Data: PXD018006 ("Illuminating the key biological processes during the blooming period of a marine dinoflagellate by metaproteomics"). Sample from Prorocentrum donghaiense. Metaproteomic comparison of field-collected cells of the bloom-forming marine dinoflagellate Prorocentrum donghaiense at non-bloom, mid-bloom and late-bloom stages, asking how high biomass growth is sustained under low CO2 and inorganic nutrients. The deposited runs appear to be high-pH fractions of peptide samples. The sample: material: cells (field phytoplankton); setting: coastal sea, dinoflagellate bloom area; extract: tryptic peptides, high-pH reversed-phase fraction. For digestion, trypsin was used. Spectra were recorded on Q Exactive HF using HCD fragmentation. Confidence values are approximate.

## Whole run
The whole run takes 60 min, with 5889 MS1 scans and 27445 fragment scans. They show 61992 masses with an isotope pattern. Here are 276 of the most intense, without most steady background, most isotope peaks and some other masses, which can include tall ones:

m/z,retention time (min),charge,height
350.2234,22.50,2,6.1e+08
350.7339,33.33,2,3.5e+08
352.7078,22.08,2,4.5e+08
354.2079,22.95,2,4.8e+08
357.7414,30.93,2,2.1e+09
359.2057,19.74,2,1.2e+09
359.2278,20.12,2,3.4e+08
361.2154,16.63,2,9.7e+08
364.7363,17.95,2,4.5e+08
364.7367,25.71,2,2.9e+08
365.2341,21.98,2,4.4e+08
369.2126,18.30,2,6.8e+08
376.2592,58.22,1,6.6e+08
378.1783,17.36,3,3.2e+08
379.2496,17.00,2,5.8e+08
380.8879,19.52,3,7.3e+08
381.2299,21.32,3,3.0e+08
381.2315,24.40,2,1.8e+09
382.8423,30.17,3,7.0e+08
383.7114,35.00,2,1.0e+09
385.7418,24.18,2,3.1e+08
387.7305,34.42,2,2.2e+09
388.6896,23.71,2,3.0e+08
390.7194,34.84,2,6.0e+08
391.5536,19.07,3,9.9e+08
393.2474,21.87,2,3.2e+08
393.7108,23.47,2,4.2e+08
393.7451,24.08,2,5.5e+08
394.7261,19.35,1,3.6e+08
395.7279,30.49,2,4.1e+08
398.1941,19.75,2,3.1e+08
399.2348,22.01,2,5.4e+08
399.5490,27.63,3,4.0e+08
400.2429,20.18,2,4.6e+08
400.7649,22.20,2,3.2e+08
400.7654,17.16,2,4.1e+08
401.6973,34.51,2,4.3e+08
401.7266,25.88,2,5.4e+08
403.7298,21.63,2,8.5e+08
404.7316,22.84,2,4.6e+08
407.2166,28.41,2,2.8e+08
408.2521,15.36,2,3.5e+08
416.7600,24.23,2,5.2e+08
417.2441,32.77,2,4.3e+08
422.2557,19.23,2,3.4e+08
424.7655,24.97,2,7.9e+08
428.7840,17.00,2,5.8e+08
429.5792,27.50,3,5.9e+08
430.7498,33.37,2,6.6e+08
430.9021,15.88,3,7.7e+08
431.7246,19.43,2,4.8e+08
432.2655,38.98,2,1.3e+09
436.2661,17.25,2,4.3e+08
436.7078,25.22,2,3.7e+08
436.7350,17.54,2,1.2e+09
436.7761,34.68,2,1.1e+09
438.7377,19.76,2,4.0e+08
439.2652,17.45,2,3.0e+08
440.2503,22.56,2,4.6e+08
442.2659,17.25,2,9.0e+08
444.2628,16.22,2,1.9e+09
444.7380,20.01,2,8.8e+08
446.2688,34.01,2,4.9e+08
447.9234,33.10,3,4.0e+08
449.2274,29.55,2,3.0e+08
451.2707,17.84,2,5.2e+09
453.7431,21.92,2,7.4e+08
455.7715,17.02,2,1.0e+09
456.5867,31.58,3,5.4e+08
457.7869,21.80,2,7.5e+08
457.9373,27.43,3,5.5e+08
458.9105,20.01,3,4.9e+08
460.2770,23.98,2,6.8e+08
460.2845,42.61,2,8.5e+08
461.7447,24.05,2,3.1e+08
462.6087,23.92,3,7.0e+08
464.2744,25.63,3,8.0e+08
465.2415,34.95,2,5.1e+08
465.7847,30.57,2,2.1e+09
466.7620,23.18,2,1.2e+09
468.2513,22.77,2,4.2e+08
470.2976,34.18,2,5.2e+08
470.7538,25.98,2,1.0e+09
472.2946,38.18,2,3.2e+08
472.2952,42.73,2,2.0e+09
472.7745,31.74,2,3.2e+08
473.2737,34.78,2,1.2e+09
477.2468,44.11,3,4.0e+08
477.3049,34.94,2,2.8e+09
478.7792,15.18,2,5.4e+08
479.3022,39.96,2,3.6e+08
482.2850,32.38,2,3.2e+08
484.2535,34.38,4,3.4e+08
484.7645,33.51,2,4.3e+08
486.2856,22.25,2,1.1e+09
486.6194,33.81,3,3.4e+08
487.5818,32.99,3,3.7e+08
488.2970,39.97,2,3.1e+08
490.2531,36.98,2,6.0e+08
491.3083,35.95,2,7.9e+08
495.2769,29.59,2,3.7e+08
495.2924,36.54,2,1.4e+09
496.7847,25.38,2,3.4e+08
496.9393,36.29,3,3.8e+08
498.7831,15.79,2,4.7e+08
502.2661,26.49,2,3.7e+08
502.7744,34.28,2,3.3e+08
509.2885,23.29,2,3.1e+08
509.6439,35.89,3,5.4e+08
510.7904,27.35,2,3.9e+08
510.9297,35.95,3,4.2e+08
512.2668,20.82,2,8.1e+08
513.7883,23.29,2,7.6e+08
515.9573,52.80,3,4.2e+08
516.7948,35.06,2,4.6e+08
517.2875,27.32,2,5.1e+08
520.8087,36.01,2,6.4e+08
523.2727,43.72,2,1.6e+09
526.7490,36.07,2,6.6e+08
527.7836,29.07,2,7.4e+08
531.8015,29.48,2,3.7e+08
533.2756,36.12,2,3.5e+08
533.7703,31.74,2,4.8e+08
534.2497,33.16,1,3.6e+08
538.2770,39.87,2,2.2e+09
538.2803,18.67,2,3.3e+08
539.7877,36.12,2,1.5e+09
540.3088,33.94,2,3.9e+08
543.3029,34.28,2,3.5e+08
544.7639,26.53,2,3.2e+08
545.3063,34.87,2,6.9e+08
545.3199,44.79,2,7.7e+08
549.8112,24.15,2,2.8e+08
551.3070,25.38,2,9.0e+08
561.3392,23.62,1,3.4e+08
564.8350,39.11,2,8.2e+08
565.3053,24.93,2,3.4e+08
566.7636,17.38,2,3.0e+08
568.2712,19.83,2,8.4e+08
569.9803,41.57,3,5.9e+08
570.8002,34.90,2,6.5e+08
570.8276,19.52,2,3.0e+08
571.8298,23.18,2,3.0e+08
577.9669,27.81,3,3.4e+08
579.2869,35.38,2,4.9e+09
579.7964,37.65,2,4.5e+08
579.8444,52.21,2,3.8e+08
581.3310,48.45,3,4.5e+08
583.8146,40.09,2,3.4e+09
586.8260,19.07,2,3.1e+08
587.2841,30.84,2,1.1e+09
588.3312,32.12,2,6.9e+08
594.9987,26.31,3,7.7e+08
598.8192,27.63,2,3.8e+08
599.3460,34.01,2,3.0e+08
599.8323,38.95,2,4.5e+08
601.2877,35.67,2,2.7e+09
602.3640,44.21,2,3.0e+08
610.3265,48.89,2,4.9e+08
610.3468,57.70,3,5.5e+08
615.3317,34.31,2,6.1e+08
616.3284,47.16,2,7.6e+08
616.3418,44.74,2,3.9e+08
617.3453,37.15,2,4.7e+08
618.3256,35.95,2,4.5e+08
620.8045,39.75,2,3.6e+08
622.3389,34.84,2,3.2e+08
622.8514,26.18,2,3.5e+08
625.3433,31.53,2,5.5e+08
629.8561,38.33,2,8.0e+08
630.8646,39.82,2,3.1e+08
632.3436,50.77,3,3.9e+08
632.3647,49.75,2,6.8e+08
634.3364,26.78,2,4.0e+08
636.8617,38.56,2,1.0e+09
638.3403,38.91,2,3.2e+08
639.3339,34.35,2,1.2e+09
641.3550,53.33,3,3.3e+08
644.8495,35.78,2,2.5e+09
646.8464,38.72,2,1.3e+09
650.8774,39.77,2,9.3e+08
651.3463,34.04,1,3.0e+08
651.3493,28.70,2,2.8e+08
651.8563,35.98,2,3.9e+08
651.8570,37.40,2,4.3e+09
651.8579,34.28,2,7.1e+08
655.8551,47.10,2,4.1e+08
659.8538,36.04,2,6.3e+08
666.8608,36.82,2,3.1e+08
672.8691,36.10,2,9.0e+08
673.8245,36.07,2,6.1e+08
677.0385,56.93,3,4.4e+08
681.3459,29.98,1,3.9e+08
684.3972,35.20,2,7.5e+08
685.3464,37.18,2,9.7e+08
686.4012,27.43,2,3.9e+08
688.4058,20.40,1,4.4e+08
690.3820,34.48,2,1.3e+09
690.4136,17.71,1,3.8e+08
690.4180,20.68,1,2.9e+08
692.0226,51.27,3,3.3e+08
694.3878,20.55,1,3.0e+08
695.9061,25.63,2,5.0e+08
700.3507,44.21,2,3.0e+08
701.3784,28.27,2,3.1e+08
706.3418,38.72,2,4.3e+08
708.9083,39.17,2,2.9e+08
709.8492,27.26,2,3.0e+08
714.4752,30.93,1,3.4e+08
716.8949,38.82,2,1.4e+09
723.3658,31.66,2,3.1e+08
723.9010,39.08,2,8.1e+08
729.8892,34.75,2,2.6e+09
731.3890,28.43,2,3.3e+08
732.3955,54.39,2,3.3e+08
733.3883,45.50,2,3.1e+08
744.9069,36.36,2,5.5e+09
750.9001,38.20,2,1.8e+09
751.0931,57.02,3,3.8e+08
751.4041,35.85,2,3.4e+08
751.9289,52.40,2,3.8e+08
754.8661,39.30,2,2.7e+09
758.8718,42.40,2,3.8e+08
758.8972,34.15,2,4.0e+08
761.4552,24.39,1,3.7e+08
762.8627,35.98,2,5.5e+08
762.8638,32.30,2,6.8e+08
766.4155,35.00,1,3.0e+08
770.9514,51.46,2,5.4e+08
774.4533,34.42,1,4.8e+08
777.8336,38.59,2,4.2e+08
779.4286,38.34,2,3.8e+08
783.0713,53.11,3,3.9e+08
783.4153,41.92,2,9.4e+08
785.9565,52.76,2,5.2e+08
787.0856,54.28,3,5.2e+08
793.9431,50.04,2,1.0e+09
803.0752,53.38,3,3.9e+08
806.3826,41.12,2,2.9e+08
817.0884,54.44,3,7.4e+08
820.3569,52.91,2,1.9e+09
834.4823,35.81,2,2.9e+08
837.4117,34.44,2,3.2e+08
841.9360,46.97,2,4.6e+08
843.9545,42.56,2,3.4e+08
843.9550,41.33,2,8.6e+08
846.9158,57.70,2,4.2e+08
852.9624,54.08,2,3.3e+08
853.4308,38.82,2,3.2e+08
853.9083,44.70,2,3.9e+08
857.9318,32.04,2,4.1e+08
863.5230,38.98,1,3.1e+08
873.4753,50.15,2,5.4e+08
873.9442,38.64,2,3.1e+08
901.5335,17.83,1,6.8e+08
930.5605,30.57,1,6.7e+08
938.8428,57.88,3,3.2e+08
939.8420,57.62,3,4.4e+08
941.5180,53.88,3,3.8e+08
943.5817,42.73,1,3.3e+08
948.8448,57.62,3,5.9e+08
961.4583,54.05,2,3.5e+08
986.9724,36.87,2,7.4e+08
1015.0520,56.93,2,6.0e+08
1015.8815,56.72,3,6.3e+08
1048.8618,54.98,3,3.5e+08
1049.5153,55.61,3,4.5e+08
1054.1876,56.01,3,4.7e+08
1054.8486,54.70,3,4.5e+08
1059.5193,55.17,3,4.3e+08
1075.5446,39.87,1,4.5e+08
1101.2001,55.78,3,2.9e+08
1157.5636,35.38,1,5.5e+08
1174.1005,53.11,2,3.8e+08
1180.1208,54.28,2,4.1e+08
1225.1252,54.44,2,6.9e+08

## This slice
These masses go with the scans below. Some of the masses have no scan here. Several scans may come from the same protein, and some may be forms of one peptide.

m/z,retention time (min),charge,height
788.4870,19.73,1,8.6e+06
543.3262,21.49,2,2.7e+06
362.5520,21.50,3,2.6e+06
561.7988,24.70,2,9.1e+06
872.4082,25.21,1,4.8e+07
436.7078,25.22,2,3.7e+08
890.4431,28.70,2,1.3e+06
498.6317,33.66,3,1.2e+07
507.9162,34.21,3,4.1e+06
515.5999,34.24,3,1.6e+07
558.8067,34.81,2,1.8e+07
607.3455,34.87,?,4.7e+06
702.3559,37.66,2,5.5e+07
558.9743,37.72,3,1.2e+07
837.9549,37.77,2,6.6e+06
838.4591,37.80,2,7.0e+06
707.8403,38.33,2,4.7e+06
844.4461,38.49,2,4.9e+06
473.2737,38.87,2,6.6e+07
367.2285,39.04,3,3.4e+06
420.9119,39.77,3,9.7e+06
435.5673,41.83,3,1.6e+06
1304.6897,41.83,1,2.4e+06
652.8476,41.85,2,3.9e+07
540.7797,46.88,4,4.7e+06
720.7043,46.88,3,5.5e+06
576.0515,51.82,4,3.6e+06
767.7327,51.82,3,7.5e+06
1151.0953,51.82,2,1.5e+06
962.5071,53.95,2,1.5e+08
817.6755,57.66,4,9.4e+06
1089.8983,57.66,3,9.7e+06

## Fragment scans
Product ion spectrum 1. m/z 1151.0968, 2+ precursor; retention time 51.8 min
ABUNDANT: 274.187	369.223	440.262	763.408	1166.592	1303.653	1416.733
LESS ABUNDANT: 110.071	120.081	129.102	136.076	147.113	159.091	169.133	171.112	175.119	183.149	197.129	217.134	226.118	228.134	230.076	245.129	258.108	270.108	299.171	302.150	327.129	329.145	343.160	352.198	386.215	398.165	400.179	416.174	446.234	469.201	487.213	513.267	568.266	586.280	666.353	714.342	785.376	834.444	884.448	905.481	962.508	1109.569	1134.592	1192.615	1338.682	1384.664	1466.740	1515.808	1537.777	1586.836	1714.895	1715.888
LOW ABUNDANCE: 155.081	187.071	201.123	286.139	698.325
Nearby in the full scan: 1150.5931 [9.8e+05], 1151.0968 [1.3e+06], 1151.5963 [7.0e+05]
Ions assigned:
m/z 175.119: y1
m/z 369.223: y3
m/z 440.262: y4
m/z 666.353: y6
m/z 763.408: y7
m/z 834.444: y8
m/z 905.481: y9
m/z 962.508: y10
m/z 1109.569: y11
m/z 1166.592: y12
m/z 1303.653: y13
m/z 1416.733: y14
m/z 1515.808: y15
m/z 1586.836: y16
m/z 1714.895: y17
m/z 187.071: b2
m/z 258.108: b3
m/z 329.145: b4
m/z 416.174: b5
m/z 487.213: b6
m/z 586.280: b7
m/z 714.342: b8
m/z 785.376: b9
m/z 884.448: b10
m/z 1134.592: b12
m/z 1338.682: b14
m/z 1466.740: b16
m/z 1537.777: b17
m/z 352.198: y3-NH3
m/z 398.165: b5-H2O
m/z 469.201: b6-H2O
m/z 568.266: b7-H2O
m/z 171.112: internal AV
m/z 228.134: internal VQ
m/z 299.171: internal AVQ
m/z 110.071: immonium H
m/z 120.081: immonium F
m/z 1715.888: y17 iso1
Putative peptide: DAAASAVQAVLHGFGAAPPEAPPR at M+1, 0.99
Protein: RNA helicase (PCOR1329_LOCUS64937, A0ABN9WC76, Prorocentrum cordatum)

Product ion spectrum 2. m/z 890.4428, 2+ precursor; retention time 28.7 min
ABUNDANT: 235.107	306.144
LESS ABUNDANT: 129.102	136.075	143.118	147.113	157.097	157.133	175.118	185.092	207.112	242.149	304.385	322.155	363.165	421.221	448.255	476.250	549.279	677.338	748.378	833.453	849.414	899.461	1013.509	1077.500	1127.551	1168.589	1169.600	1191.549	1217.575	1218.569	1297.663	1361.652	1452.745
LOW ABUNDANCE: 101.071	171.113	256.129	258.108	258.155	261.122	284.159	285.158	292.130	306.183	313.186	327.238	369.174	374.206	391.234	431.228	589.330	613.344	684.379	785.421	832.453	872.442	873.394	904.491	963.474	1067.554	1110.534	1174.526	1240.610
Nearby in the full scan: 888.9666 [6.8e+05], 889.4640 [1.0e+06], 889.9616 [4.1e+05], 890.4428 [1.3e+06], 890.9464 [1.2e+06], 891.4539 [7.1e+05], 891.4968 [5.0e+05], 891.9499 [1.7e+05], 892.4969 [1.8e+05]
Ions assigned:
m/z 175.118: y1
m/z 322.155: y2
m/z 421.221: y3
m/z 549.279: y4
m/z 677.338: y5
m/z 748.378: y6
m/z 849.414: y7
m/z 963.474: y8
m/z 1077.500: y9
m/z 1191.549: y10
m/z 1361.652: y12
m/z 235.107: b2
m/z 306.144: b3
m/z 476.250: b5
m/z 589.330: b6
m/z 258.155: y2-CH4SO
m/z 613.344: y5-CH4SO
m/z 684.379: y6-CH4SO
m/z 785.421: y7-CH4SO
m/z 899.461: y8-CH4SO
m/z 1013.509: y9-CH4SO
m/z 1127.551: y10-CH4SO
m/z 1174.526: y10-NH3
m/z 1297.663: y12-CH4SO
m/z 207.112: a2
m/z 448.255: a5
m/z 143.118: internal IG-CO
m/z 171.113: internal IG
m/z 242.149: internal AIG
m/z 101.071: immonium Q
m/z 136.075: immonium Y
Putative peptide: AYAIGINNNTAQQVM(+15.99)R, 0.99
Protein: Proteasome subunit alpha type (PCOR1329_LOCUS74606, A0ABN9XD43, Prorocentrum cordatum)

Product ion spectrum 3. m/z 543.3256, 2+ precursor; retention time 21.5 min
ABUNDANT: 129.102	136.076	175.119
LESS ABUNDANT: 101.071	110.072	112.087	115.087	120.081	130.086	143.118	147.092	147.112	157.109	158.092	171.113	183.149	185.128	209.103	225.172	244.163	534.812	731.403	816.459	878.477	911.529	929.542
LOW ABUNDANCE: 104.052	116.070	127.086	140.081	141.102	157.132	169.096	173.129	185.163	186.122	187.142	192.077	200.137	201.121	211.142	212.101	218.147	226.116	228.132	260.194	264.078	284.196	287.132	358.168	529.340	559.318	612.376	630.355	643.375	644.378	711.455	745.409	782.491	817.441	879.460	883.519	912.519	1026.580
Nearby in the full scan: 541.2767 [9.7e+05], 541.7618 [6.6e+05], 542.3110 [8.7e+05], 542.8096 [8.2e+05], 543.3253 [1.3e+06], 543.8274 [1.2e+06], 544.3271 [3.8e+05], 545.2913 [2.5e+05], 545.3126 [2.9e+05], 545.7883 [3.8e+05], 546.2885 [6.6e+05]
Ions assigned:
m/z 175.119: y1
m/z 745.409: y7
m/z 816.459: y8
m/z 929.542: y9
m/z 612.376: b6
m/z 711.455: b7
m/z 782.491: b8
m/z 911.529: b9
m/z 157.109: y1-H2O
m/z 158.092: y1-NH3
m/z 287.132: y2-NH3
m/z 358.168: y3-NH3
m/z 912.519: y9-NH3
m/z 534.812: precursor-NH3++
m/z 112.087: immonium R-NH3
Putative peptide: RIAAISVAER, 0.99
Protein: RNA helicase (PCOR1329_LOCUS64937, A0ABN9WC76, Prorocentrum cordatum)

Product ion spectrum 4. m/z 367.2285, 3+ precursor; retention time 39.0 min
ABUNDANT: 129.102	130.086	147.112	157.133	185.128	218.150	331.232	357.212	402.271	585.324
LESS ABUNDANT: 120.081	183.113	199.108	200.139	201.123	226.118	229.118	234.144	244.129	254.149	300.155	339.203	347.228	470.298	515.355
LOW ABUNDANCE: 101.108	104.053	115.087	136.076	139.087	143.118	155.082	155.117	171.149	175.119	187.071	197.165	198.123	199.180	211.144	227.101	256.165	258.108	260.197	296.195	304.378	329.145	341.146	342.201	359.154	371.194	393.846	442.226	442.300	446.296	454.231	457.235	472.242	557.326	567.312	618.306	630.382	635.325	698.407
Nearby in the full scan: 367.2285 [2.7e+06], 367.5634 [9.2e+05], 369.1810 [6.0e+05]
Ions assigned:
m/z 147.112: y1
m/z 218.150: y2
m/z 331.232: y3
m/z 402.271: y4
m/z 515.355: y5
m/z 630.382: y6
m/z 244.129: b2
m/z 357.212: b3
m/z 470.298: b4
m/z 585.324: b5
m/z 698.407: b6
m/z 129.102: y1-H2O
m/z 130.086: y1-NH3
m/z 200.139: y2-H2O
m/z 201.123: y2-NH3
m/z 226.118: b2-H2O
m/z 227.101: b2-NH3
m/z 339.203: b3-H2O
m/z 567.312: b5-H2O
m/z 101.108: a1
m/z 442.300: a4
m/z 557.326: a5
m/z 157.133: internal LA-CO
m/z 185.128: internal LA
m/z 229.118: internal DL
m/z 256.165: internal ALA
m/z 300.155: internal DLA
m/z 342.201: internal DLL
Putative peptide: KDLLDLALAK, 0.99
Protein: Ribosomal eL28/Mak16 domain-containing protein (PCOR1329_LOCUS54630, A0ABN9V539, Prorocentrum cordatum)

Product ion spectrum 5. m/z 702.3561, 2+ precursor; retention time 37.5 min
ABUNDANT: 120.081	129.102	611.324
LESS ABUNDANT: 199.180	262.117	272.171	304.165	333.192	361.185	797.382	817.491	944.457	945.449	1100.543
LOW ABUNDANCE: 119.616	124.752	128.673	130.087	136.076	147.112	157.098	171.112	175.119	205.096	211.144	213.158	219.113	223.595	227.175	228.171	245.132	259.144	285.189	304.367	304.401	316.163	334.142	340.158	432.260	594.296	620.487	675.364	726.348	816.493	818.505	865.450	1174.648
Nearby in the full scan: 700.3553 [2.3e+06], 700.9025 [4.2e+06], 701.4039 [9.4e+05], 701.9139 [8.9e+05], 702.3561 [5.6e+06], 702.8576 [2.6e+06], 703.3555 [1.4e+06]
Ions assigned:
m/z 175.119: y1
m/z 272.171: y2
m/z 611.324: y5
m/z 726.348: y6
m/z 797.382: y7
m/z 944.457: y8
m/z 1100.543: y10
m/z 157.098: b2
m/z 304.165: b3
m/z 361.185: b4
m/z 594.296: y5-NH3
m/z 129.102: a2
m/z 333.192: a4
m/z 205.096: internal GF
m/z 219.113: internal FA
m/z 262.117: internal GFG
m/z 334.142: internal FAD
m/z 340.158: internal PNQ
m/z 120.081: immonium F
Putative peptide: VGFGVFADPNQPR, 0.99
Protein: ATP-dependent Clp protease proteolytic subunit (PCOR1329_LOCUS56612, A0ABN9VEF0, Prorocentrum cordatum)

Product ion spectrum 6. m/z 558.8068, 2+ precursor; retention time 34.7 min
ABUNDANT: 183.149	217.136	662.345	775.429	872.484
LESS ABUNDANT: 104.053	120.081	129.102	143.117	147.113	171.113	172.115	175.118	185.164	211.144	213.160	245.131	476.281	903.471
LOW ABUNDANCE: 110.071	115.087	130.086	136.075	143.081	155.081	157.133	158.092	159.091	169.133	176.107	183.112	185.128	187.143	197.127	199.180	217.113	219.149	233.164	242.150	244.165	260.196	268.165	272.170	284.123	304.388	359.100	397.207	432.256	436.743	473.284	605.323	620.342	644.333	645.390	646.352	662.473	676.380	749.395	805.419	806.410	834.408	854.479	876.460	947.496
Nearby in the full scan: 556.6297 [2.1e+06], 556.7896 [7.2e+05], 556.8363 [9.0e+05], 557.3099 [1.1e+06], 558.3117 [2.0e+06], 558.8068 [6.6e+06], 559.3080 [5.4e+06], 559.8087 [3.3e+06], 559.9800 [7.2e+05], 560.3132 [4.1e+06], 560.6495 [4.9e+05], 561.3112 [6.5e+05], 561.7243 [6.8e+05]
Ions assigned:
m/z 175.118: y1
m/z 476.281: y4
m/z 605.323: y5
m/z 662.345: y6
m/z 775.429: y7
m/z 872.484: y8
m/z 436.743: y8++
m/z 245.131: b2
m/z 158.092: y1-NH3
m/z 644.333: y6-H2O
m/z 217.136: a2
m/z 143.117: internal LG-CO
m/z 171.113: internal LG
m/z 183.149: internal LP-CO
m/z 211.144: internal LP
m/z 268.165: internal PLG
m/z 397.207: internal PLGE
m/z 104.053: immonium M
Putative peptide: MLPLGETLSR, 0.99
Protein: RNA helicase (PCOR1329_LOCUS64937, A0ABN9WC76, Prorocentrum cordatum)

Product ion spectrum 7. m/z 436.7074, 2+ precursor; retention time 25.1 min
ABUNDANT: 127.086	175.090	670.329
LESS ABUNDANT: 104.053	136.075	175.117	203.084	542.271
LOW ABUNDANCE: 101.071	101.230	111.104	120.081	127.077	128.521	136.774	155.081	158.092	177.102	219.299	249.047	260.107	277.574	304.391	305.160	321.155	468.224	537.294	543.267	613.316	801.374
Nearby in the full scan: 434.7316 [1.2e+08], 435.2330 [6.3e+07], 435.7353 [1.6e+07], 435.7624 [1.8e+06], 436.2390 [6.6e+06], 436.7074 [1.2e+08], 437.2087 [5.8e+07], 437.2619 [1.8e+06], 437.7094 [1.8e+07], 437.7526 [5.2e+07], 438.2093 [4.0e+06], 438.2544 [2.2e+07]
Ions assigned:
m/z 175.117: y1
m/z 542.271: y4
m/z 613.316: y5
m/z 670.329: y6
m/z 801.374: y7
m/z 203.084: b2
m/z 260.107: b3
m/z 158.092: y1-NH3
m/z 321.155: y2-NH3
m/z 468.224: y3-NH3
m/z 175.090: a2
m/z 104.053: immonium M
m/z 120.081: immonium F
m/z 136.075: immonium Y
Putative peptide: AMGAGFYR, 0.99
Protein: Ribosomal eL28/Mak16 domain-containing protein (PCOR1329_LOCUS54630, A0ABN9V539, Prorocentrum cordatum)

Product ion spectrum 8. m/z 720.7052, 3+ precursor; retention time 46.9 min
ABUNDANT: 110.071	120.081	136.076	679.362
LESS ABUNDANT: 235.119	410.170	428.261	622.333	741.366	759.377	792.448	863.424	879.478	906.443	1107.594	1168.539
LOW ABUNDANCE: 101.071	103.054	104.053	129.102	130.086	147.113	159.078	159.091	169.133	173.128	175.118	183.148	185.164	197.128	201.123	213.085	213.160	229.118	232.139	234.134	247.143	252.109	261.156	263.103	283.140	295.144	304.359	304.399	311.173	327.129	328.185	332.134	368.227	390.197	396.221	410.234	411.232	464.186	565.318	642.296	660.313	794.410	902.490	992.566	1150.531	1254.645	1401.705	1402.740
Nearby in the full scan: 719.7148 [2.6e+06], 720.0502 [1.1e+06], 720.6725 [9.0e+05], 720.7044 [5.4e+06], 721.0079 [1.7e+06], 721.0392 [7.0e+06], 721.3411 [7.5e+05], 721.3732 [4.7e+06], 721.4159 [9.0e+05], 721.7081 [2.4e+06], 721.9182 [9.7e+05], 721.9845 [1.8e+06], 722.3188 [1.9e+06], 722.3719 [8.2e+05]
Ions assigned:
m/z 175.118: y1
m/z 232.139: y2
m/z 428.261: y4
m/z 565.318: y5
m/z 622.333: y6
m/z 679.362: y7
m/z 792.448: y8
m/z 879.478: y9
m/z 992.566: y10
m/z 1107.594: y11
m/z 1254.645: y12
m/z 1401.705: y13
m/z 235.119: b2
m/z 464.186: b4
m/z 660.313: b6
m/z 759.377: b7
m/z 906.443: b8
m/z 1168.539: b10
m/z 741.366: b13++
m/z 411.232: y4-NH3
m/z 332.134: b3-H2O
m/z 642.296: b6-H2O
m/z 1150.531: b10-H2O
m/z 169.133: internal PV-CO
m/z 173.128: internal IS-CO
m/z 197.128: internal PV
m/z 201.123: internal IS
m/z 213.085: internal PD
m/z 229.118: internal DI
m/z 247.143: internal VF
m/z 252.109: internal GGH
m/z 263.103: internal FD
m/z 295.144: internal FF
m/z 311.173: internal NPV
m/z 327.129: internal PDN
m/z 410.170: internal FFD
m/z 110.071: immonium H
m/z 120.081: immonium F
Putative peptide: HPDNPVVFFDISIGGHPVGR, 0.99
Protein: peptidylprolyl isomerase (PCOR1329_LOCUS5908, A0ABN9PTU8, Prorocentrum cordatum)

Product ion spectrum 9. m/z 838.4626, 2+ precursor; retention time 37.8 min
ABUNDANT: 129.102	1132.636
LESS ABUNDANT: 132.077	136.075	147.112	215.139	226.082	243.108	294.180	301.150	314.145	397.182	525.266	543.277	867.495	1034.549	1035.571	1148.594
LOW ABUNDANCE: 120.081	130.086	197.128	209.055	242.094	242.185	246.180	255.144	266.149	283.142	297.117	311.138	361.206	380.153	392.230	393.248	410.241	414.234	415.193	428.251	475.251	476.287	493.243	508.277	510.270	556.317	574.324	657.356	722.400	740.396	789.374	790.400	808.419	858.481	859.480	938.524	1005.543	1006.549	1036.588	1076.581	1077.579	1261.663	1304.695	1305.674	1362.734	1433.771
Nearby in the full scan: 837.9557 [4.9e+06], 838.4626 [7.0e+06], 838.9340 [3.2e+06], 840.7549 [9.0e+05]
Ions assigned:
m/z 147.112: y1
m/z 294.180: y2
m/z 393.248: y3
m/z 556.317: y4
m/z 657.356: y5
m/z 867.495: y7
m/z 938.524: y8
m/z 1132.636: y10
m/z 1304.695: y12
m/z 428.251: b4
m/z 543.277: b5
m/z 808.419: b8
m/z 129.102: y1-H2O
m/z 130.086: y1-NH3
m/z 410.241: b4-H2O
m/z 525.266: b5-H2O
m/z 790.400: b8-H2O
m/z 215.139: a2
m/z 266.149: internal PPA
m/z 301.150: internal KGD
m/z 414.234: internal IKGD
m/z 475.251: internal PITY
m/z 476.287: internal PPAPI
m/z 574.324: internal PITYV
m/z 120.081: immonium F
m/z 136.075: immonium Y
Putative peptide: EIKGDPPAPITYVFK at M+1, 0.99
Protein: sulfate adenylyltransferase (PCOR1329_LOCUS52058, A0ABN9UVL7, Prorocentrum cordatum)

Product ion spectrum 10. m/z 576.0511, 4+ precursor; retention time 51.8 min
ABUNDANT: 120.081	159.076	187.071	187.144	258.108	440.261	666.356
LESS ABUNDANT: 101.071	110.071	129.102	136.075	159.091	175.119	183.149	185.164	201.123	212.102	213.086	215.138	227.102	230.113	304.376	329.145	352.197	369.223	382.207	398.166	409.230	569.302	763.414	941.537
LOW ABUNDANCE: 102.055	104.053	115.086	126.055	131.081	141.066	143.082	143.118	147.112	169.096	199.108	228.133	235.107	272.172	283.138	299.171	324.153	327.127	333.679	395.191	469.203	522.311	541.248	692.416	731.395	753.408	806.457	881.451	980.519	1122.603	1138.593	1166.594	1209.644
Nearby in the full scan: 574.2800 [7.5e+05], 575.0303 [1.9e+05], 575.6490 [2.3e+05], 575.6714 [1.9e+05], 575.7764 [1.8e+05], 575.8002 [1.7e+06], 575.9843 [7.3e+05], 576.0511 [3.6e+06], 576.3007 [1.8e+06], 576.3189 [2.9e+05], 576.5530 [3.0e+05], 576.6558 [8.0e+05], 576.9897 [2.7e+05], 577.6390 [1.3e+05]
Ions assigned:
m/z 175.119: y1
m/z 272.172: y2
m/z 369.223: y3
m/z 440.261: y4
m/z 569.302: y5
m/z 666.356: y6
m/z 333.679: y6++
m/z 763.414: y7
m/z 382.207: y7++
m/z 1166.594: y12
m/z 187.071: b2
m/z 258.108: b3
m/z 329.145: b4
m/z 352.197: y3-NH3
m/z 398.166: b5-H2O
m/z 469.203: b6-H2O
m/z 159.076: a2
m/z 230.113: a3
m/z 115.086: internal AA-CO
m/z 143.082: internal AA
m/z 169.096: internal AP
m/z 199.108: internal PE-CO
m/z 227.102: internal PE
m/z 228.133: internal VQ
m/z 299.171: internal AVQ
m/z 324.153: internal PPE
m/z 395.191: internal APPE
m/z 101.071: immonium Q
m/z 102.055: immonium E
m/z 110.071: immonium H
m/z 120.081: immonium F
Putative peptide: DAAASAVQAVLHGFGAAPPEAPPR at M+1, 0.90
Protein: RNA helicase (PCOR1329_LOCUS64937, A0ABN9WC76, Prorocentrum cordatum)

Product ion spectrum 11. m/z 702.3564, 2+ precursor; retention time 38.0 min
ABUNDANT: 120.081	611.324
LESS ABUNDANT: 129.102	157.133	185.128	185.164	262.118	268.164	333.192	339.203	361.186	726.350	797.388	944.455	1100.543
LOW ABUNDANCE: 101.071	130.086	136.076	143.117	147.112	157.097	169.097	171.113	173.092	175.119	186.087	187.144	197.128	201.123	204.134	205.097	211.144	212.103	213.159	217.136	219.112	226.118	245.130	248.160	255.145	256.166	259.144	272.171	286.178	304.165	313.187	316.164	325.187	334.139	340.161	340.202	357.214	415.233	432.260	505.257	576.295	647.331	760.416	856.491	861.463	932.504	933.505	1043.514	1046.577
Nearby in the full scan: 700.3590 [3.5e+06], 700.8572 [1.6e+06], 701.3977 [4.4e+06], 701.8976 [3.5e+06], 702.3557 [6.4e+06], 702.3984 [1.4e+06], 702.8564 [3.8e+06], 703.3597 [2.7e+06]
Same precursor as scan 5. Recurring here: scan 5's b4, y1, y2, y5, y6, y7, y8 and y10.
Ions assigned:
m/z 175.119: y1
m/z 272.171: y2
m/z 611.324: y5
m/z 726.350: y6
m/z 797.388: y7
m/z 944.455: y8
m/z 1043.514: y9
m/z 1100.543: y10
m/z 157.097: b2
m/z 304.165: b3
m/z 361.186: b4
m/z 255.145: y2-NH3
m/z 129.102: a2
m/z 333.192: a4
m/z 205.097: internal GF
m/z 212.103: internal PN
m/z 219.112: internal FA
m/z 226.118: internal QP
m/z 262.118: internal GFG
m/z 334.139: internal FAD
m/z 340.161: internal PNQ
m/z 101.071: immonium Q
m/z 120.081: immonium F
Putative peptide: VGFGVFADPNQPR, 0.99
Protein: ATP-dependent Clp protease proteolytic subunit (PCOR1329_LOCUS56612, A0ABN9VEF0, Prorocentrum cordatum)

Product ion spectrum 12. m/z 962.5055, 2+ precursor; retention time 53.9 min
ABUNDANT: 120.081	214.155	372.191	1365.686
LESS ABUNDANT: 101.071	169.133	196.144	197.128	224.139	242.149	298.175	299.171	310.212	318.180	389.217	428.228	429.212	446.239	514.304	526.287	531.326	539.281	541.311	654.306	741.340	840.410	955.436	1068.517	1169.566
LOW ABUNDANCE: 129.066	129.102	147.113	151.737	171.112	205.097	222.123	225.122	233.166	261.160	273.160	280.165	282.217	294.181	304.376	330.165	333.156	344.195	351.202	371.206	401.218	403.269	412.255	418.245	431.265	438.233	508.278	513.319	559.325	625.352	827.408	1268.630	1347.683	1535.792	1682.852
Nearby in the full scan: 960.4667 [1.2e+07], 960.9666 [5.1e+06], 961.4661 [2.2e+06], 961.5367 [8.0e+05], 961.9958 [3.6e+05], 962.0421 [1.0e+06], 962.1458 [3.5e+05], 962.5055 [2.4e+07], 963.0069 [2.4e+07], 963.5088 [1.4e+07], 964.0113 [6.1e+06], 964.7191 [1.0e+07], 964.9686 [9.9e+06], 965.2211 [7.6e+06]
Ions assigned: none
Putative peptide: no peptide assigned

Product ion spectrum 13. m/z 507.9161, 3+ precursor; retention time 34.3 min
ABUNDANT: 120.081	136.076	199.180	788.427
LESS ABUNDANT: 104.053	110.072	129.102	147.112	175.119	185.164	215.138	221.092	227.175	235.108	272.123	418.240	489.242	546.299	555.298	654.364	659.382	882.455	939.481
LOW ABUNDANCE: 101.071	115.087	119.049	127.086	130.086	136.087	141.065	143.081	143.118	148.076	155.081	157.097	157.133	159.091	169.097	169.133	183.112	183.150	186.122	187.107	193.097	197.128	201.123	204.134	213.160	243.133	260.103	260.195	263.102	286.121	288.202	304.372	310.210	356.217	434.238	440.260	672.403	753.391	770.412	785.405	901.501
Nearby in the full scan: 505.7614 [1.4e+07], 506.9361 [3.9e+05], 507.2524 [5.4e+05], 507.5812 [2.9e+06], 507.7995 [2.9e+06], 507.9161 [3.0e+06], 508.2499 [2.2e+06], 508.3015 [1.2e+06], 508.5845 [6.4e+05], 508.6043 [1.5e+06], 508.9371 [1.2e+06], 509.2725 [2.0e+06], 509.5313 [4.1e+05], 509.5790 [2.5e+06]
Ions assigned:
m/z 175.119: y1
m/z 418.240: y4
m/z 555.298: y5
m/z 654.364: y6
m/z 785.405: y7
m/z 882.455: y8
m/z 939.481: y9
m/z 221.092: b2
m/z 193.097: a2
m/z 272.123: internal GVD
m/z 286.121: internal GPM
m/z 104.053: immonium M
m/z 110.072: immonium H
m/z 120.081: immonium F
m/z 136.076: immonium Y
Putative peptide: YGVDFGPMVHATAR at M+1, 0.99
Protein: Aldehyde dehydrogenase domain-containing protein (PCOR1329_LOCUS9554, A0ABN9QAH9, Prorocentrum cordatum)

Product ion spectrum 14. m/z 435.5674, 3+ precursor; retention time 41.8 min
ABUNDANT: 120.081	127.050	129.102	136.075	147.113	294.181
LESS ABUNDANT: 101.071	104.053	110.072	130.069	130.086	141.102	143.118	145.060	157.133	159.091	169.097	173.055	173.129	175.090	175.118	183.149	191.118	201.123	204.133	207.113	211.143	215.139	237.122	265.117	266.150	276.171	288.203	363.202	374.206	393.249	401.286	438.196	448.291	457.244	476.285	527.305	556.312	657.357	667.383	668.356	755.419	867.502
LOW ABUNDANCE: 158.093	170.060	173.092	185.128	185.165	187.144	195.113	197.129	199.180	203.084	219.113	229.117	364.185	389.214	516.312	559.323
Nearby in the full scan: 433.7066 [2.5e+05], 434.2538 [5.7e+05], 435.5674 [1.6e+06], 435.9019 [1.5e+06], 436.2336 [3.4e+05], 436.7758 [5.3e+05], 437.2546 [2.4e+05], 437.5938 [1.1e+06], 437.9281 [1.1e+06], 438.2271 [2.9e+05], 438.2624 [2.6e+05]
Ions assigned:
m/z 147.113: y1
m/z 294.181: y2
m/z 393.249: y3
m/z 197.129: y3++
m/z 556.312: y4
m/z 657.357: y5
m/z 867.502: y7
m/z 173.055: b2
m/z 438.196: b5
m/z 129.102: y1-H2O
m/z 130.086: y1-NH3
m/z 276.171: y2-H2O
m/z 145.060: a2
m/z 266.150: internal PPA
m/z 363.202: internal PPAP
m/z 364.185: internal TYV
m/z 476.285: internal PPAPI
m/z 120.081: immonium F
m/z 136.075: immonium Y
Putative peptide: GDPPAPITYVFK, 0.99
Protein: sulfate adenylyltransferase (PCOR1329_LOCUS52058, A0ABN9UVL7, Prorocentrum cordatum)

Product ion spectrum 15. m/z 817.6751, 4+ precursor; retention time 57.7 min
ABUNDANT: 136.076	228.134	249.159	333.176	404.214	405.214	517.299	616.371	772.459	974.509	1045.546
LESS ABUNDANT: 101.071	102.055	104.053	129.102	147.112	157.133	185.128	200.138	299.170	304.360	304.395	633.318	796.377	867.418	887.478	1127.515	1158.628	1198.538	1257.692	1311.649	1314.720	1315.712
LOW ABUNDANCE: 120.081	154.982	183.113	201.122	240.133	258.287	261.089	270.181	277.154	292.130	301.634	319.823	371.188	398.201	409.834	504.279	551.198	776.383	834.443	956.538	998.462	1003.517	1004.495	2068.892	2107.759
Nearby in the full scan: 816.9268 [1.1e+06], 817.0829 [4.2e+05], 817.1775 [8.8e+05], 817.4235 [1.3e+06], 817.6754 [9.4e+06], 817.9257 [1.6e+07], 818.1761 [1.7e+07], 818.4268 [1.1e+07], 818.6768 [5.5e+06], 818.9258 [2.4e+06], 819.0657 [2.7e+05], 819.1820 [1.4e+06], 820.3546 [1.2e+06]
Ions assigned:
m/z 147.112: y1
m/z 333.176: y3
m/z 404.214: y4
m/z 517.299: y5
m/z 616.371: y6
m/z 772.459: y8
m/z 887.478: y9
m/z 277.154: b2
m/z 405.214: b3
m/z 504.279: b4
m/z 633.318: b5
m/z 796.377: b6
m/z 867.418: b7
m/z 129.102: y1-H2O
m/z 249.159: a2
m/z 157.133: internal AI-CO
m/z 183.113: internal TV-H2O
m/z 185.128: internal AI
m/z 200.138: internal QV-CO
m/z 201.122: internal TV
m/z 228.134: internal QV
m/z 270.181: internal GVL
m/z 292.130: internal YQ
m/z 299.170: internal AIN
m/z 101.071: immonium Q
m/z 102.055: immonium E
m/z 104.053: immonium M
m/z 136.076: immonium Y
Putative peptide: LYQVEYAM(+15.99)EAINLAGSTVGVLAADGVVLAGEK, 0.90
Protein: Proteasome subunit alpha type (PCOR1329_LOCUS74606, A0ABN9XD43, Prorocentrum cordatum)

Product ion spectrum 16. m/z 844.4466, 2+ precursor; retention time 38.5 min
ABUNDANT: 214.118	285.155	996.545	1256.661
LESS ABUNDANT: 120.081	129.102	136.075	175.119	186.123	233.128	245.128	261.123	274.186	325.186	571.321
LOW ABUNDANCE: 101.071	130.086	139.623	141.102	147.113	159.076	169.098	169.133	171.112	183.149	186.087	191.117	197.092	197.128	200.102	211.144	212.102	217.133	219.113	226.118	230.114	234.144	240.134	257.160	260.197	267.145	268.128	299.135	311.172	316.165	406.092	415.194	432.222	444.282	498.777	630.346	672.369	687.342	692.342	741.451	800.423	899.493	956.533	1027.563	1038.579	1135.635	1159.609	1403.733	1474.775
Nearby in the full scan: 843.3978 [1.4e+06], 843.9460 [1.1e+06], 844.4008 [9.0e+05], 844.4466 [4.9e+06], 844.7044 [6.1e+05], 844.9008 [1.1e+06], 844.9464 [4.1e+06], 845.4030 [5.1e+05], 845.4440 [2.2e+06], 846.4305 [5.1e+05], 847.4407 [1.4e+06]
Ions assigned:
m/z 175.119: y1
m/z 274.186: y2
m/z 571.321: y5
m/z 672.369: y6
m/z 800.423: y7
m/z 899.493: y8
m/z 996.545: y9
m/z 498.777: y9++
m/z 1159.609: y10
m/z 1256.661: y11
m/z 1403.733: y12
m/z 1474.775: y13
m/z 214.118: b2
m/z 285.155: b3
m/z 432.222: b4
m/z 692.342: b6
m/z 267.145: b3-H2O
m/z 186.123: a2
m/z 257.160: a3
m/z 141.102: internal PA-CO
m/z 169.098: internal PA
m/z 169.133: internal PV-CO
m/z 171.112: internal VA
m/z 191.117: internal AF-CO
m/z 197.128: internal PV
m/z 212.102: internal QT-H2O
m/z 217.133: internal FP-CO
m/z 219.113: internal AF
m/z 230.114: internal QT
m/z 233.128: internal PY-CO
m/z 245.128: internal FP
m/z 261.123: internal PY
m/z 316.165: internal AFP
m/z 325.186: internal PVQ
m/z 101.071: immonium Q
m/z 120.081: immonium F
m/z 136.075: immonium Y
Putative peptide: (+43.01)-AVAFPYPVQTPAEVR, 0.75
Protein: sulfate adenylyltransferase (PCOR1329_LOCUS52058, A0ABN9UVL7, Prorocentrum cordatum), if the peptide is right

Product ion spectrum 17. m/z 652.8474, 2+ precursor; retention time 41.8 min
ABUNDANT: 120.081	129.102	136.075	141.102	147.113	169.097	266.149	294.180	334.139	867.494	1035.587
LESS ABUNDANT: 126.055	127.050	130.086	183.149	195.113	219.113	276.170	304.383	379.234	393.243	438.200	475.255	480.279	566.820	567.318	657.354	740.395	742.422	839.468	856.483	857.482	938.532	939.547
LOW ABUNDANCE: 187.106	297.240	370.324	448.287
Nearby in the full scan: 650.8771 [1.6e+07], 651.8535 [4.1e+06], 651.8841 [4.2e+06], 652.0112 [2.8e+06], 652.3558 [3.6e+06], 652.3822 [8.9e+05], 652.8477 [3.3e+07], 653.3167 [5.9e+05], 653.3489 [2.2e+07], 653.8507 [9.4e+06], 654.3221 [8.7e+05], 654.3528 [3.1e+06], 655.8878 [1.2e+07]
Same neutral mass as scan 14, at another charge and at about the same time. The peaks in common include that scan's b5, y1, y2, y3, y5 and y7.
Ions assigned:
m/z 147.113: y1
m/z 294.180: y2
m/z 393.243: y3
m/z 657.354: y5
m/z 867.494: y7
m/z 938.532: y8
m/z 1035.587: y9
m/z 566.820: y10++
m/z 438.200: b5
m/z 129.102: y1-H2O
m/z 130.086: y1-NH3
m/z 276.170: y2-H2O
m/z 141.102: internal PA-CO
m/z 169.097: internal PA
m/z 195.113: internal PP
m/z 266.149: internal PPA
m/z 379.234: internal PAPI
m/z 475.255: internal PITY
m/z 480.279: internal PAPIT
m/z 120.081: immonium F
m/z 136.075: immonium Y
m/z 567.318: y10++ iso1
Putative peptide: GDPPAPITYVFK, 0.99
Protein: sulfate adenylyltransferase (PCOR1329_LOCUS52058, A0ABN9UVL7, Prorocentrum cordatum)

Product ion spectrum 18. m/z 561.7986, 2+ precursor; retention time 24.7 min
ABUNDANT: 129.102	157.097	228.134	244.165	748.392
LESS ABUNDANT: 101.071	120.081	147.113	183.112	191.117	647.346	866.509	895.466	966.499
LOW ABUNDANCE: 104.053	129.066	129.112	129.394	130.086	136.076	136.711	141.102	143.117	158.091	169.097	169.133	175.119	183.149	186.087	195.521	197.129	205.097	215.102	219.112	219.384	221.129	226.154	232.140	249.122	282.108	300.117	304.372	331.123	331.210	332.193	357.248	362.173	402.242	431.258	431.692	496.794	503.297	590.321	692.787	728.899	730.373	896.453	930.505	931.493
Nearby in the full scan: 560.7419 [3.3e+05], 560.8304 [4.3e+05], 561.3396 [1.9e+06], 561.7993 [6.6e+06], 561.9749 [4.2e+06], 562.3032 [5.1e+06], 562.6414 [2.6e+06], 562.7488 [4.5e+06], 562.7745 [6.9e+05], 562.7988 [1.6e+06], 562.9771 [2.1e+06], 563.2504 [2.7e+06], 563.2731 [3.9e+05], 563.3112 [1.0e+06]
Ions assigned:
m/z 175.119: y1
m/z 232.140: y2
m/z 331.210: y3
m/z 402.242: y4
m/z 503.297: y5
m/z 590.321: y6
m/z 647.346: y7
m/z 748.392: y8
m/z 895.466: y9
m/z 966.499: y10
m/z 157.097: b2
m/z 228.134: b3
m/z 158.091: y1-NH3
m/z 129.102: a2
m/z 191.117: internal AF-CO
m/z 219.112: internal AF
m/z 221.129: internal FT-CO
m/z 249.122: internal FT
m/z 120.081: immonium F
m/z 129.112: immonium R
Putative peptide: GVAFTGSTAVGR, 0.99
Protein: Aldehyde dehydrogenase domain-containing protein (PCOR1329_LOCUS9554, A0ABN9QAH9, Prorocentrum cordatum)

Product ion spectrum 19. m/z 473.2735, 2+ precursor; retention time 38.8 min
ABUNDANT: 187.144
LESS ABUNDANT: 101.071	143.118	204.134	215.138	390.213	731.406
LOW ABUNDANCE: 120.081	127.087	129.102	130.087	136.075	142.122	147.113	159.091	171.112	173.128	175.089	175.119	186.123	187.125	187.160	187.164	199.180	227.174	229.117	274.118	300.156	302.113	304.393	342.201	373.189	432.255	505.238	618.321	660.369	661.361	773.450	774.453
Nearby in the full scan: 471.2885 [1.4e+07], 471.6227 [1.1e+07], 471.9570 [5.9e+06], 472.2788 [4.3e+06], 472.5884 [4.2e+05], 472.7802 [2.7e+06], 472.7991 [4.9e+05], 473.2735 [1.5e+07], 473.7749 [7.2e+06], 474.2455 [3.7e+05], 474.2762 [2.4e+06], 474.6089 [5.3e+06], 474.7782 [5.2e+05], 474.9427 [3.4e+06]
Ions assigned:
m/z 147.113: y1
m/z 204.134: y2
m/z 390.213: y3
m/z 505.238: y4
m/z 618.321: y5
m/z 731.406: y6
m/z 215.138: b2
m/z 129.102: y1-H2O
m/z 130.087: y1-NH3
m/z 186.123: y2-H2O
m/z 373.189: y3-NH3
m/z 187.144: a2
m/z 199.180: internal II-CO
m/z 227.174: internal II
m/z 229.117: internal ID
m/z 274.118: internal DW-CO
m/z 302.113: internal DW
m/z 342.201: internal IID
m/z 159.091: immonium W
Putative peptide: TIIIDWGK, 0.99
Protein: Uncharacterized protein (PCOR1329_LOCUS85276, A0ABN9YEX1, Prorocentrum cordatum)

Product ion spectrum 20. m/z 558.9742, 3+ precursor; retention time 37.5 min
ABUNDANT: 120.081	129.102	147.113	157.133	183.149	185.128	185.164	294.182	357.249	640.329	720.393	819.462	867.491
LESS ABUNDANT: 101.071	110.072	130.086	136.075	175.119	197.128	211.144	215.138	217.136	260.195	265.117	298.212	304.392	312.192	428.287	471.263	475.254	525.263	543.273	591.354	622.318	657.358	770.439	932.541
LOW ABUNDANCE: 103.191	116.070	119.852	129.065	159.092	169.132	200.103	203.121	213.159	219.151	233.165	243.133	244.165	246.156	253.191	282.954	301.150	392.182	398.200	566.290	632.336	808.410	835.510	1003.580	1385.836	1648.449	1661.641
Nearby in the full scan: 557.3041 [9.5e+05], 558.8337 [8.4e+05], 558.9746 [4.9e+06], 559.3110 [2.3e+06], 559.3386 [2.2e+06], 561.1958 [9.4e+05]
Against scan 14, this peptide measures about 370.22 Da heavier. Recurring here: that scan's y1, y2, y3++, y5 and y7. Moved by the same mass: that scan's b2 to 543.273 (b5 here), b5 to 808.410 (b8 here).
Ions assigned:
m/z 147.113: y1
m/z 294.182: y2
m/z 197.128: y3++
m/z 657.358: y5
m/z 770.439: y6
m/z 867.491: y7
m/z 243.133: b2
m/z 543.273: b5
m/z 640.329: b6
m/z 808.410: b8
m/z 129.102: y1-H2O
m/z 130.086: y1-NH3
m/z 525.263: b5-H2O
m/z 622.318: b6-H2O
m/z 215.138: a2
m/z 301.150: internal KGD
m/z 312.192: internal PIT
m/z 398.200: internal KGDP
m/z 475.254: internal PITY
m/z 120.081: immonium F
m/z 136.075: immonium Y
Putative peptide: EIKGDPPAPITYVFK, 0.99
Protein: sulfate adenylyltransferase (PCOR1329_LOCUS52058, A0ABN9UVL7, Prorocentrum cordatum)

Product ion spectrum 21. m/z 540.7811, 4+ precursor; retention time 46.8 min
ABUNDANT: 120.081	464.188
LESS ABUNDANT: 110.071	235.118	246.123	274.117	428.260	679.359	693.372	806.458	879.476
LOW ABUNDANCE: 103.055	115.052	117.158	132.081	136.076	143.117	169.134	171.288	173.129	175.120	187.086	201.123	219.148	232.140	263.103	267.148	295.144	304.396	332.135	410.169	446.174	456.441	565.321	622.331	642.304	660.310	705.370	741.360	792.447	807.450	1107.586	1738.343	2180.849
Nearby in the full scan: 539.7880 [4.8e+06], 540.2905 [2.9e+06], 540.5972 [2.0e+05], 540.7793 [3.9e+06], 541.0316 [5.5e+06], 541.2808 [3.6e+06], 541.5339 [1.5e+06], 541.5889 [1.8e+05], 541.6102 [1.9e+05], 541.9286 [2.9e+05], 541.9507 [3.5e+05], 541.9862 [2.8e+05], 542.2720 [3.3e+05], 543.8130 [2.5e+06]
Same neutral mass as scan 8, at another charge and at about the same time. Recurring here: that scan's y2, y4, y5, y6, y7, y8, y9 and y11.
Ions assigned:
m/z 175.120: y1
m/z 232.140: y2
m/z 428.260: y4
m/z 565.321: y5
m/z 622.331: y6
m/z 679.359: y7
m/z 792.447: y8
m/z 879.476: y9
m/z 1107.586: y11
m/z 235.118: b2
m/z 464.188: b4
m/z 660.310: b6
m/z 332.135: b3-H2O
m/z 446.174: b4-H2O
m/z 642.304: b6-H2O
m/z 741.360: b7-H2O
m/z 173.129: internal IS-CO
m/z 201.123: internal IS
m/z 263.103: internal FD
m/z 267.148: internal FF-CO
m/z 295.144: internal FF
m/z 410.169: internal FFD
m/z 110.071: immonium H
m/z 120.081: immonium F
Putative peptide: HPDNPVVFFDISIGGHPVGR, 0.99
Protein: peptidylprolyl isomerase (PCOR1329_LOCUS5908, A0ABN9PTU8, Prorocentrum cordatum)

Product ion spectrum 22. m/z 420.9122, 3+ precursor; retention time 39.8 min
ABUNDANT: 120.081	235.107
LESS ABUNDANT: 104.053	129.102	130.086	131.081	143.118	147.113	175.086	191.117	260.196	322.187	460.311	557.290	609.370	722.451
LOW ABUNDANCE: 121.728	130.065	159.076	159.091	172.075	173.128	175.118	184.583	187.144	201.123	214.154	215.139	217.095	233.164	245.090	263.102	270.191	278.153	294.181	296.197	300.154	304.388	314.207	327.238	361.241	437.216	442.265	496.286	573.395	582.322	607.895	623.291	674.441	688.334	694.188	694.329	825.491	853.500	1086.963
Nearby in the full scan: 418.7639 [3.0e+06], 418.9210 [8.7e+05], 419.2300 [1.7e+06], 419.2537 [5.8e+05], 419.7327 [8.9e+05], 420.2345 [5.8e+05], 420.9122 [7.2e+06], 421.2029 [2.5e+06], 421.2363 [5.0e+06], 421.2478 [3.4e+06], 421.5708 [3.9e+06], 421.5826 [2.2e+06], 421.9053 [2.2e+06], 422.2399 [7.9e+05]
Ions assigned:
m/z 147.113: y1
m/z 260.196: y2
m/z 187.144: y3++
m/z 460.311: y4
m/z 573.395: y5
m/z 214.154: b2
m/z 327.238: b3
m/z 442.265: b4
m/z 557.290: b5
m/z 688.334: b6
m/z 129.102: y1-H2O
m/z 130.086: y1-NH3
m/z 296.197: internal ISI-H2O
m/z 300.154: internal AID
m/z 314.207: internal ISI
m/z 104.053: immonium M
Putative peptide: K(+14.02)AIDDMISILK, 0.90
Protein: Uncharacterized protein (PCOR1329_LOCUS73269, A0ABN9X465, Prorocentrum cordatum)

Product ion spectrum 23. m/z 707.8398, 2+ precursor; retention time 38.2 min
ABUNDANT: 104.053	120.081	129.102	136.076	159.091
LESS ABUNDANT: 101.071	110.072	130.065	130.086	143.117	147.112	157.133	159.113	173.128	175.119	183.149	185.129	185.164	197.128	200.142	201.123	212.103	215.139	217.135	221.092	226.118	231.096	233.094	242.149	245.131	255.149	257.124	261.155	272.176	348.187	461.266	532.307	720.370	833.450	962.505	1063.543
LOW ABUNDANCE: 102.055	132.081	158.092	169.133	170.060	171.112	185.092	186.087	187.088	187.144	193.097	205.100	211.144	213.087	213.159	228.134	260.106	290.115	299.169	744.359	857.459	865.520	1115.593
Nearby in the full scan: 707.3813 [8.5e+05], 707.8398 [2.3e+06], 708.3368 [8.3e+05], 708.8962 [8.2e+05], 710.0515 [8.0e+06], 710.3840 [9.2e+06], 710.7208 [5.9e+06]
Ions assigned:
m/z 147.112: y1
m/z 261.155: y2
m/z 348.187: y3
m/z 461.266: y4
m/z 532.307: y5
m/z 720.370: y7
m/z 833.450: y8
m/z 962.505: y9
m/z 1063.543: y10
m/z 221.092: b2
m/z 129.102: y1-H2O
m/z 130.086: y1-NH3
m/z 193.097: a2
m/z 260.106: internal GMA
m/z 290.115: internal GMT
m/z 102.055: immonium E
m/z 104.053: immonium M
m/z 136.076: immonium Y
Putative peptide: YGMTEIGMALSNK, 0.99
Protein: Uncharacterized protein (PCOR1329_LOCUS7362, A0ABN9Q6I6, Prorocentrum cordatum)

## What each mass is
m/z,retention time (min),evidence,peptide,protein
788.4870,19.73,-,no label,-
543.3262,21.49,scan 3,RIAAISVAER,RNA helicase (A0ABN9WC76)
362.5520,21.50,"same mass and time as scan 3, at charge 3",RIAAISVAER,RNA helicase (A0ABN9WC76)
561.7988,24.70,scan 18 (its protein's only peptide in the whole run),GVAFTGSTAVGR,Aldehyde dehydrogenase domain-containing protein (A0ABN9QAH9) (rests on one peptide)
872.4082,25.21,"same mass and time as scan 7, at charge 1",AMGAGFYR,Ribosomal eL28/Mak16 domain-containing protein (A0ABN9V539)
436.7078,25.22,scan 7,AMGAGFYR,Ribosomal eL28/Mak16 domain-containing protein (A0ABN9V539)
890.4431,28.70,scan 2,AYAIGINNNTAQQVM(+15.99)R,Proteasome subunit alpha type (A0ABN9XD43)
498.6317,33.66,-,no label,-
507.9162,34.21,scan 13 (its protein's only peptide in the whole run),YGVDFGPMVHATAR at M+1,Aldehyde dehydrogenase domain-containing protein (A0ABN9QAH9) (rests on one peptide)
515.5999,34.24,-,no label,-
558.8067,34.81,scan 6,MLPLGETLSR,RNA helicase (A0ABN9WC76)
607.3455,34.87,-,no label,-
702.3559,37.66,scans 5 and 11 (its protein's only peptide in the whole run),VGFGVFADPNQPR,ATP-dependent Clp protease proteolytic subunit (A0ABN9VEF0) (rests on one peptide)
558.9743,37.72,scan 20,EIKGDPPAPITYVFK,sulfate adenylyltransferase (A0ABN9UVL7)
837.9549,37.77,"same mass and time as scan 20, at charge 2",EIKGDPPAPITYVFK,sulfate adenylyltransferase (A0ABN9UVL7)
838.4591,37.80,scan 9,EIKGDPPAPITYVFK at M+1,sulfate adenylyltransferase (A0ABN9UVL7)
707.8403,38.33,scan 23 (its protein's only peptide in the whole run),YGMTEIGMALSNK,Uncharacterized protein (A0ABN9Q6I6) (rests on one peptide)
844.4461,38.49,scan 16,(+43.01)-AVAFPYPVQTPAEVR (uncertain),"sulfate adenylyltransferase (A0ABN9UVL7), if the peptide is right"
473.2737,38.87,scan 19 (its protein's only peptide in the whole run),TIIIDWGK,Uncharacterized protein (A0ABN9YEX1) (rests on one peptide)
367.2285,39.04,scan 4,KDLLDLALAK,Ribosomal eL28/Mak16 domain-containing protein (A0ABN9V539)
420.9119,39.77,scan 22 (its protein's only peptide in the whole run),K(+14.02)AIDDMISILK,Uncharacterized protein (A0ABN9X465) (rests on one peptide)
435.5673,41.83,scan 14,GDPPAPITYVFK,sulfate adenylyltransferase (A0ABN9UVL7)
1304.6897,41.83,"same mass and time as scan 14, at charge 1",GDPPAPITYVFK,sulfate adenylyltransferase (A0ABN9UVL7)
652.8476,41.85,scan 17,GDPPAPITYVFK,sulfate adenylyltransferase (A0ABN9UVL7)
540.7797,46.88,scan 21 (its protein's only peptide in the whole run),HPDNPVVFFDISIGGHPVGR,peptidylprolyl isomerase (A0ABN9PTU8) (rests on one peptide)
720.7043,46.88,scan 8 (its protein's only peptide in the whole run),HPDNPVVFFDISIGGHPVGR,peptidylprolyl isomerase (A0ABN9PTU8) (rests on one peptide)
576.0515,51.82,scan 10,DAAASAVQAVLHGFGAAPPEAPPR at M+1,RNA helicase (A0ABN9WC76)
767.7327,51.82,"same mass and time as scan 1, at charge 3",DAAASAVQAVLHGFGAAPPEAPPR at M+1,RNA helicase (A0ABN9WC76)
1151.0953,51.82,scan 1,DAAASAVQAVLHGFGAAPPEAPPR at M+1,RNA helicase (A0ABN9WC76)
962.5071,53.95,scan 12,no label,-
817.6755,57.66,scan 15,LYQVEYAM(+15.99)EAINLAGSTVGVLAADGVVLAGEK,Proteasome subunit alpha type (A0ABN9XD43)
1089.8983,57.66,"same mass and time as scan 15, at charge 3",LYQVEYAM(+15.99)EAINLAGSTVGVLAADGVVLAGEK,Proteasome subunit alpha type (A0ABN9XD43)

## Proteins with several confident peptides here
- Scans 1, 3, 6 and 10: 3 peptides of RNA helicase (PCOR1329_LOCUS64937, A0ABN9WC76, Prorocentrum cordatum). These scans cover residues 155-178, 764-773 and 1247-1256 of its 1757 residues.
- Scans 2 and 15: 2 peptides of Proteasome subunit alpha type (PCOR1329_LOCUS74606, A0ABN9XD43, Prorocentrum cordatum). These scans cover residues 57-88 and 200-215 of its 290 residues.
- Scans 4 and 7: 2 peptides of Ribosomal eL28/Mak16 domain-containing protein (PCOR1329_LOCUS54630, A0ABN9V539, Prorocentrum cordatum). These scans cover residues 330-347 of its 368 residues.
- Scans 9, 14, 17 and 20: 2 peptides of sulfate adenylyltransferase (PCOR1329_LOCUS52058, A0ABN9UVL7, Prorocentrum cordatum). These scans cover residues 248-262 of its 685 residues. Scan 16 may belong here too.
- Scans 13 and 18: 2 peptides of Aldehyde dehydrogenase domain-containing protein (PCOR1329_LOCUS9554, A0ABN9QAH9, Prorocentrum cordatum). These scans cover residues 223-234 and 313-326 of its 476 residues.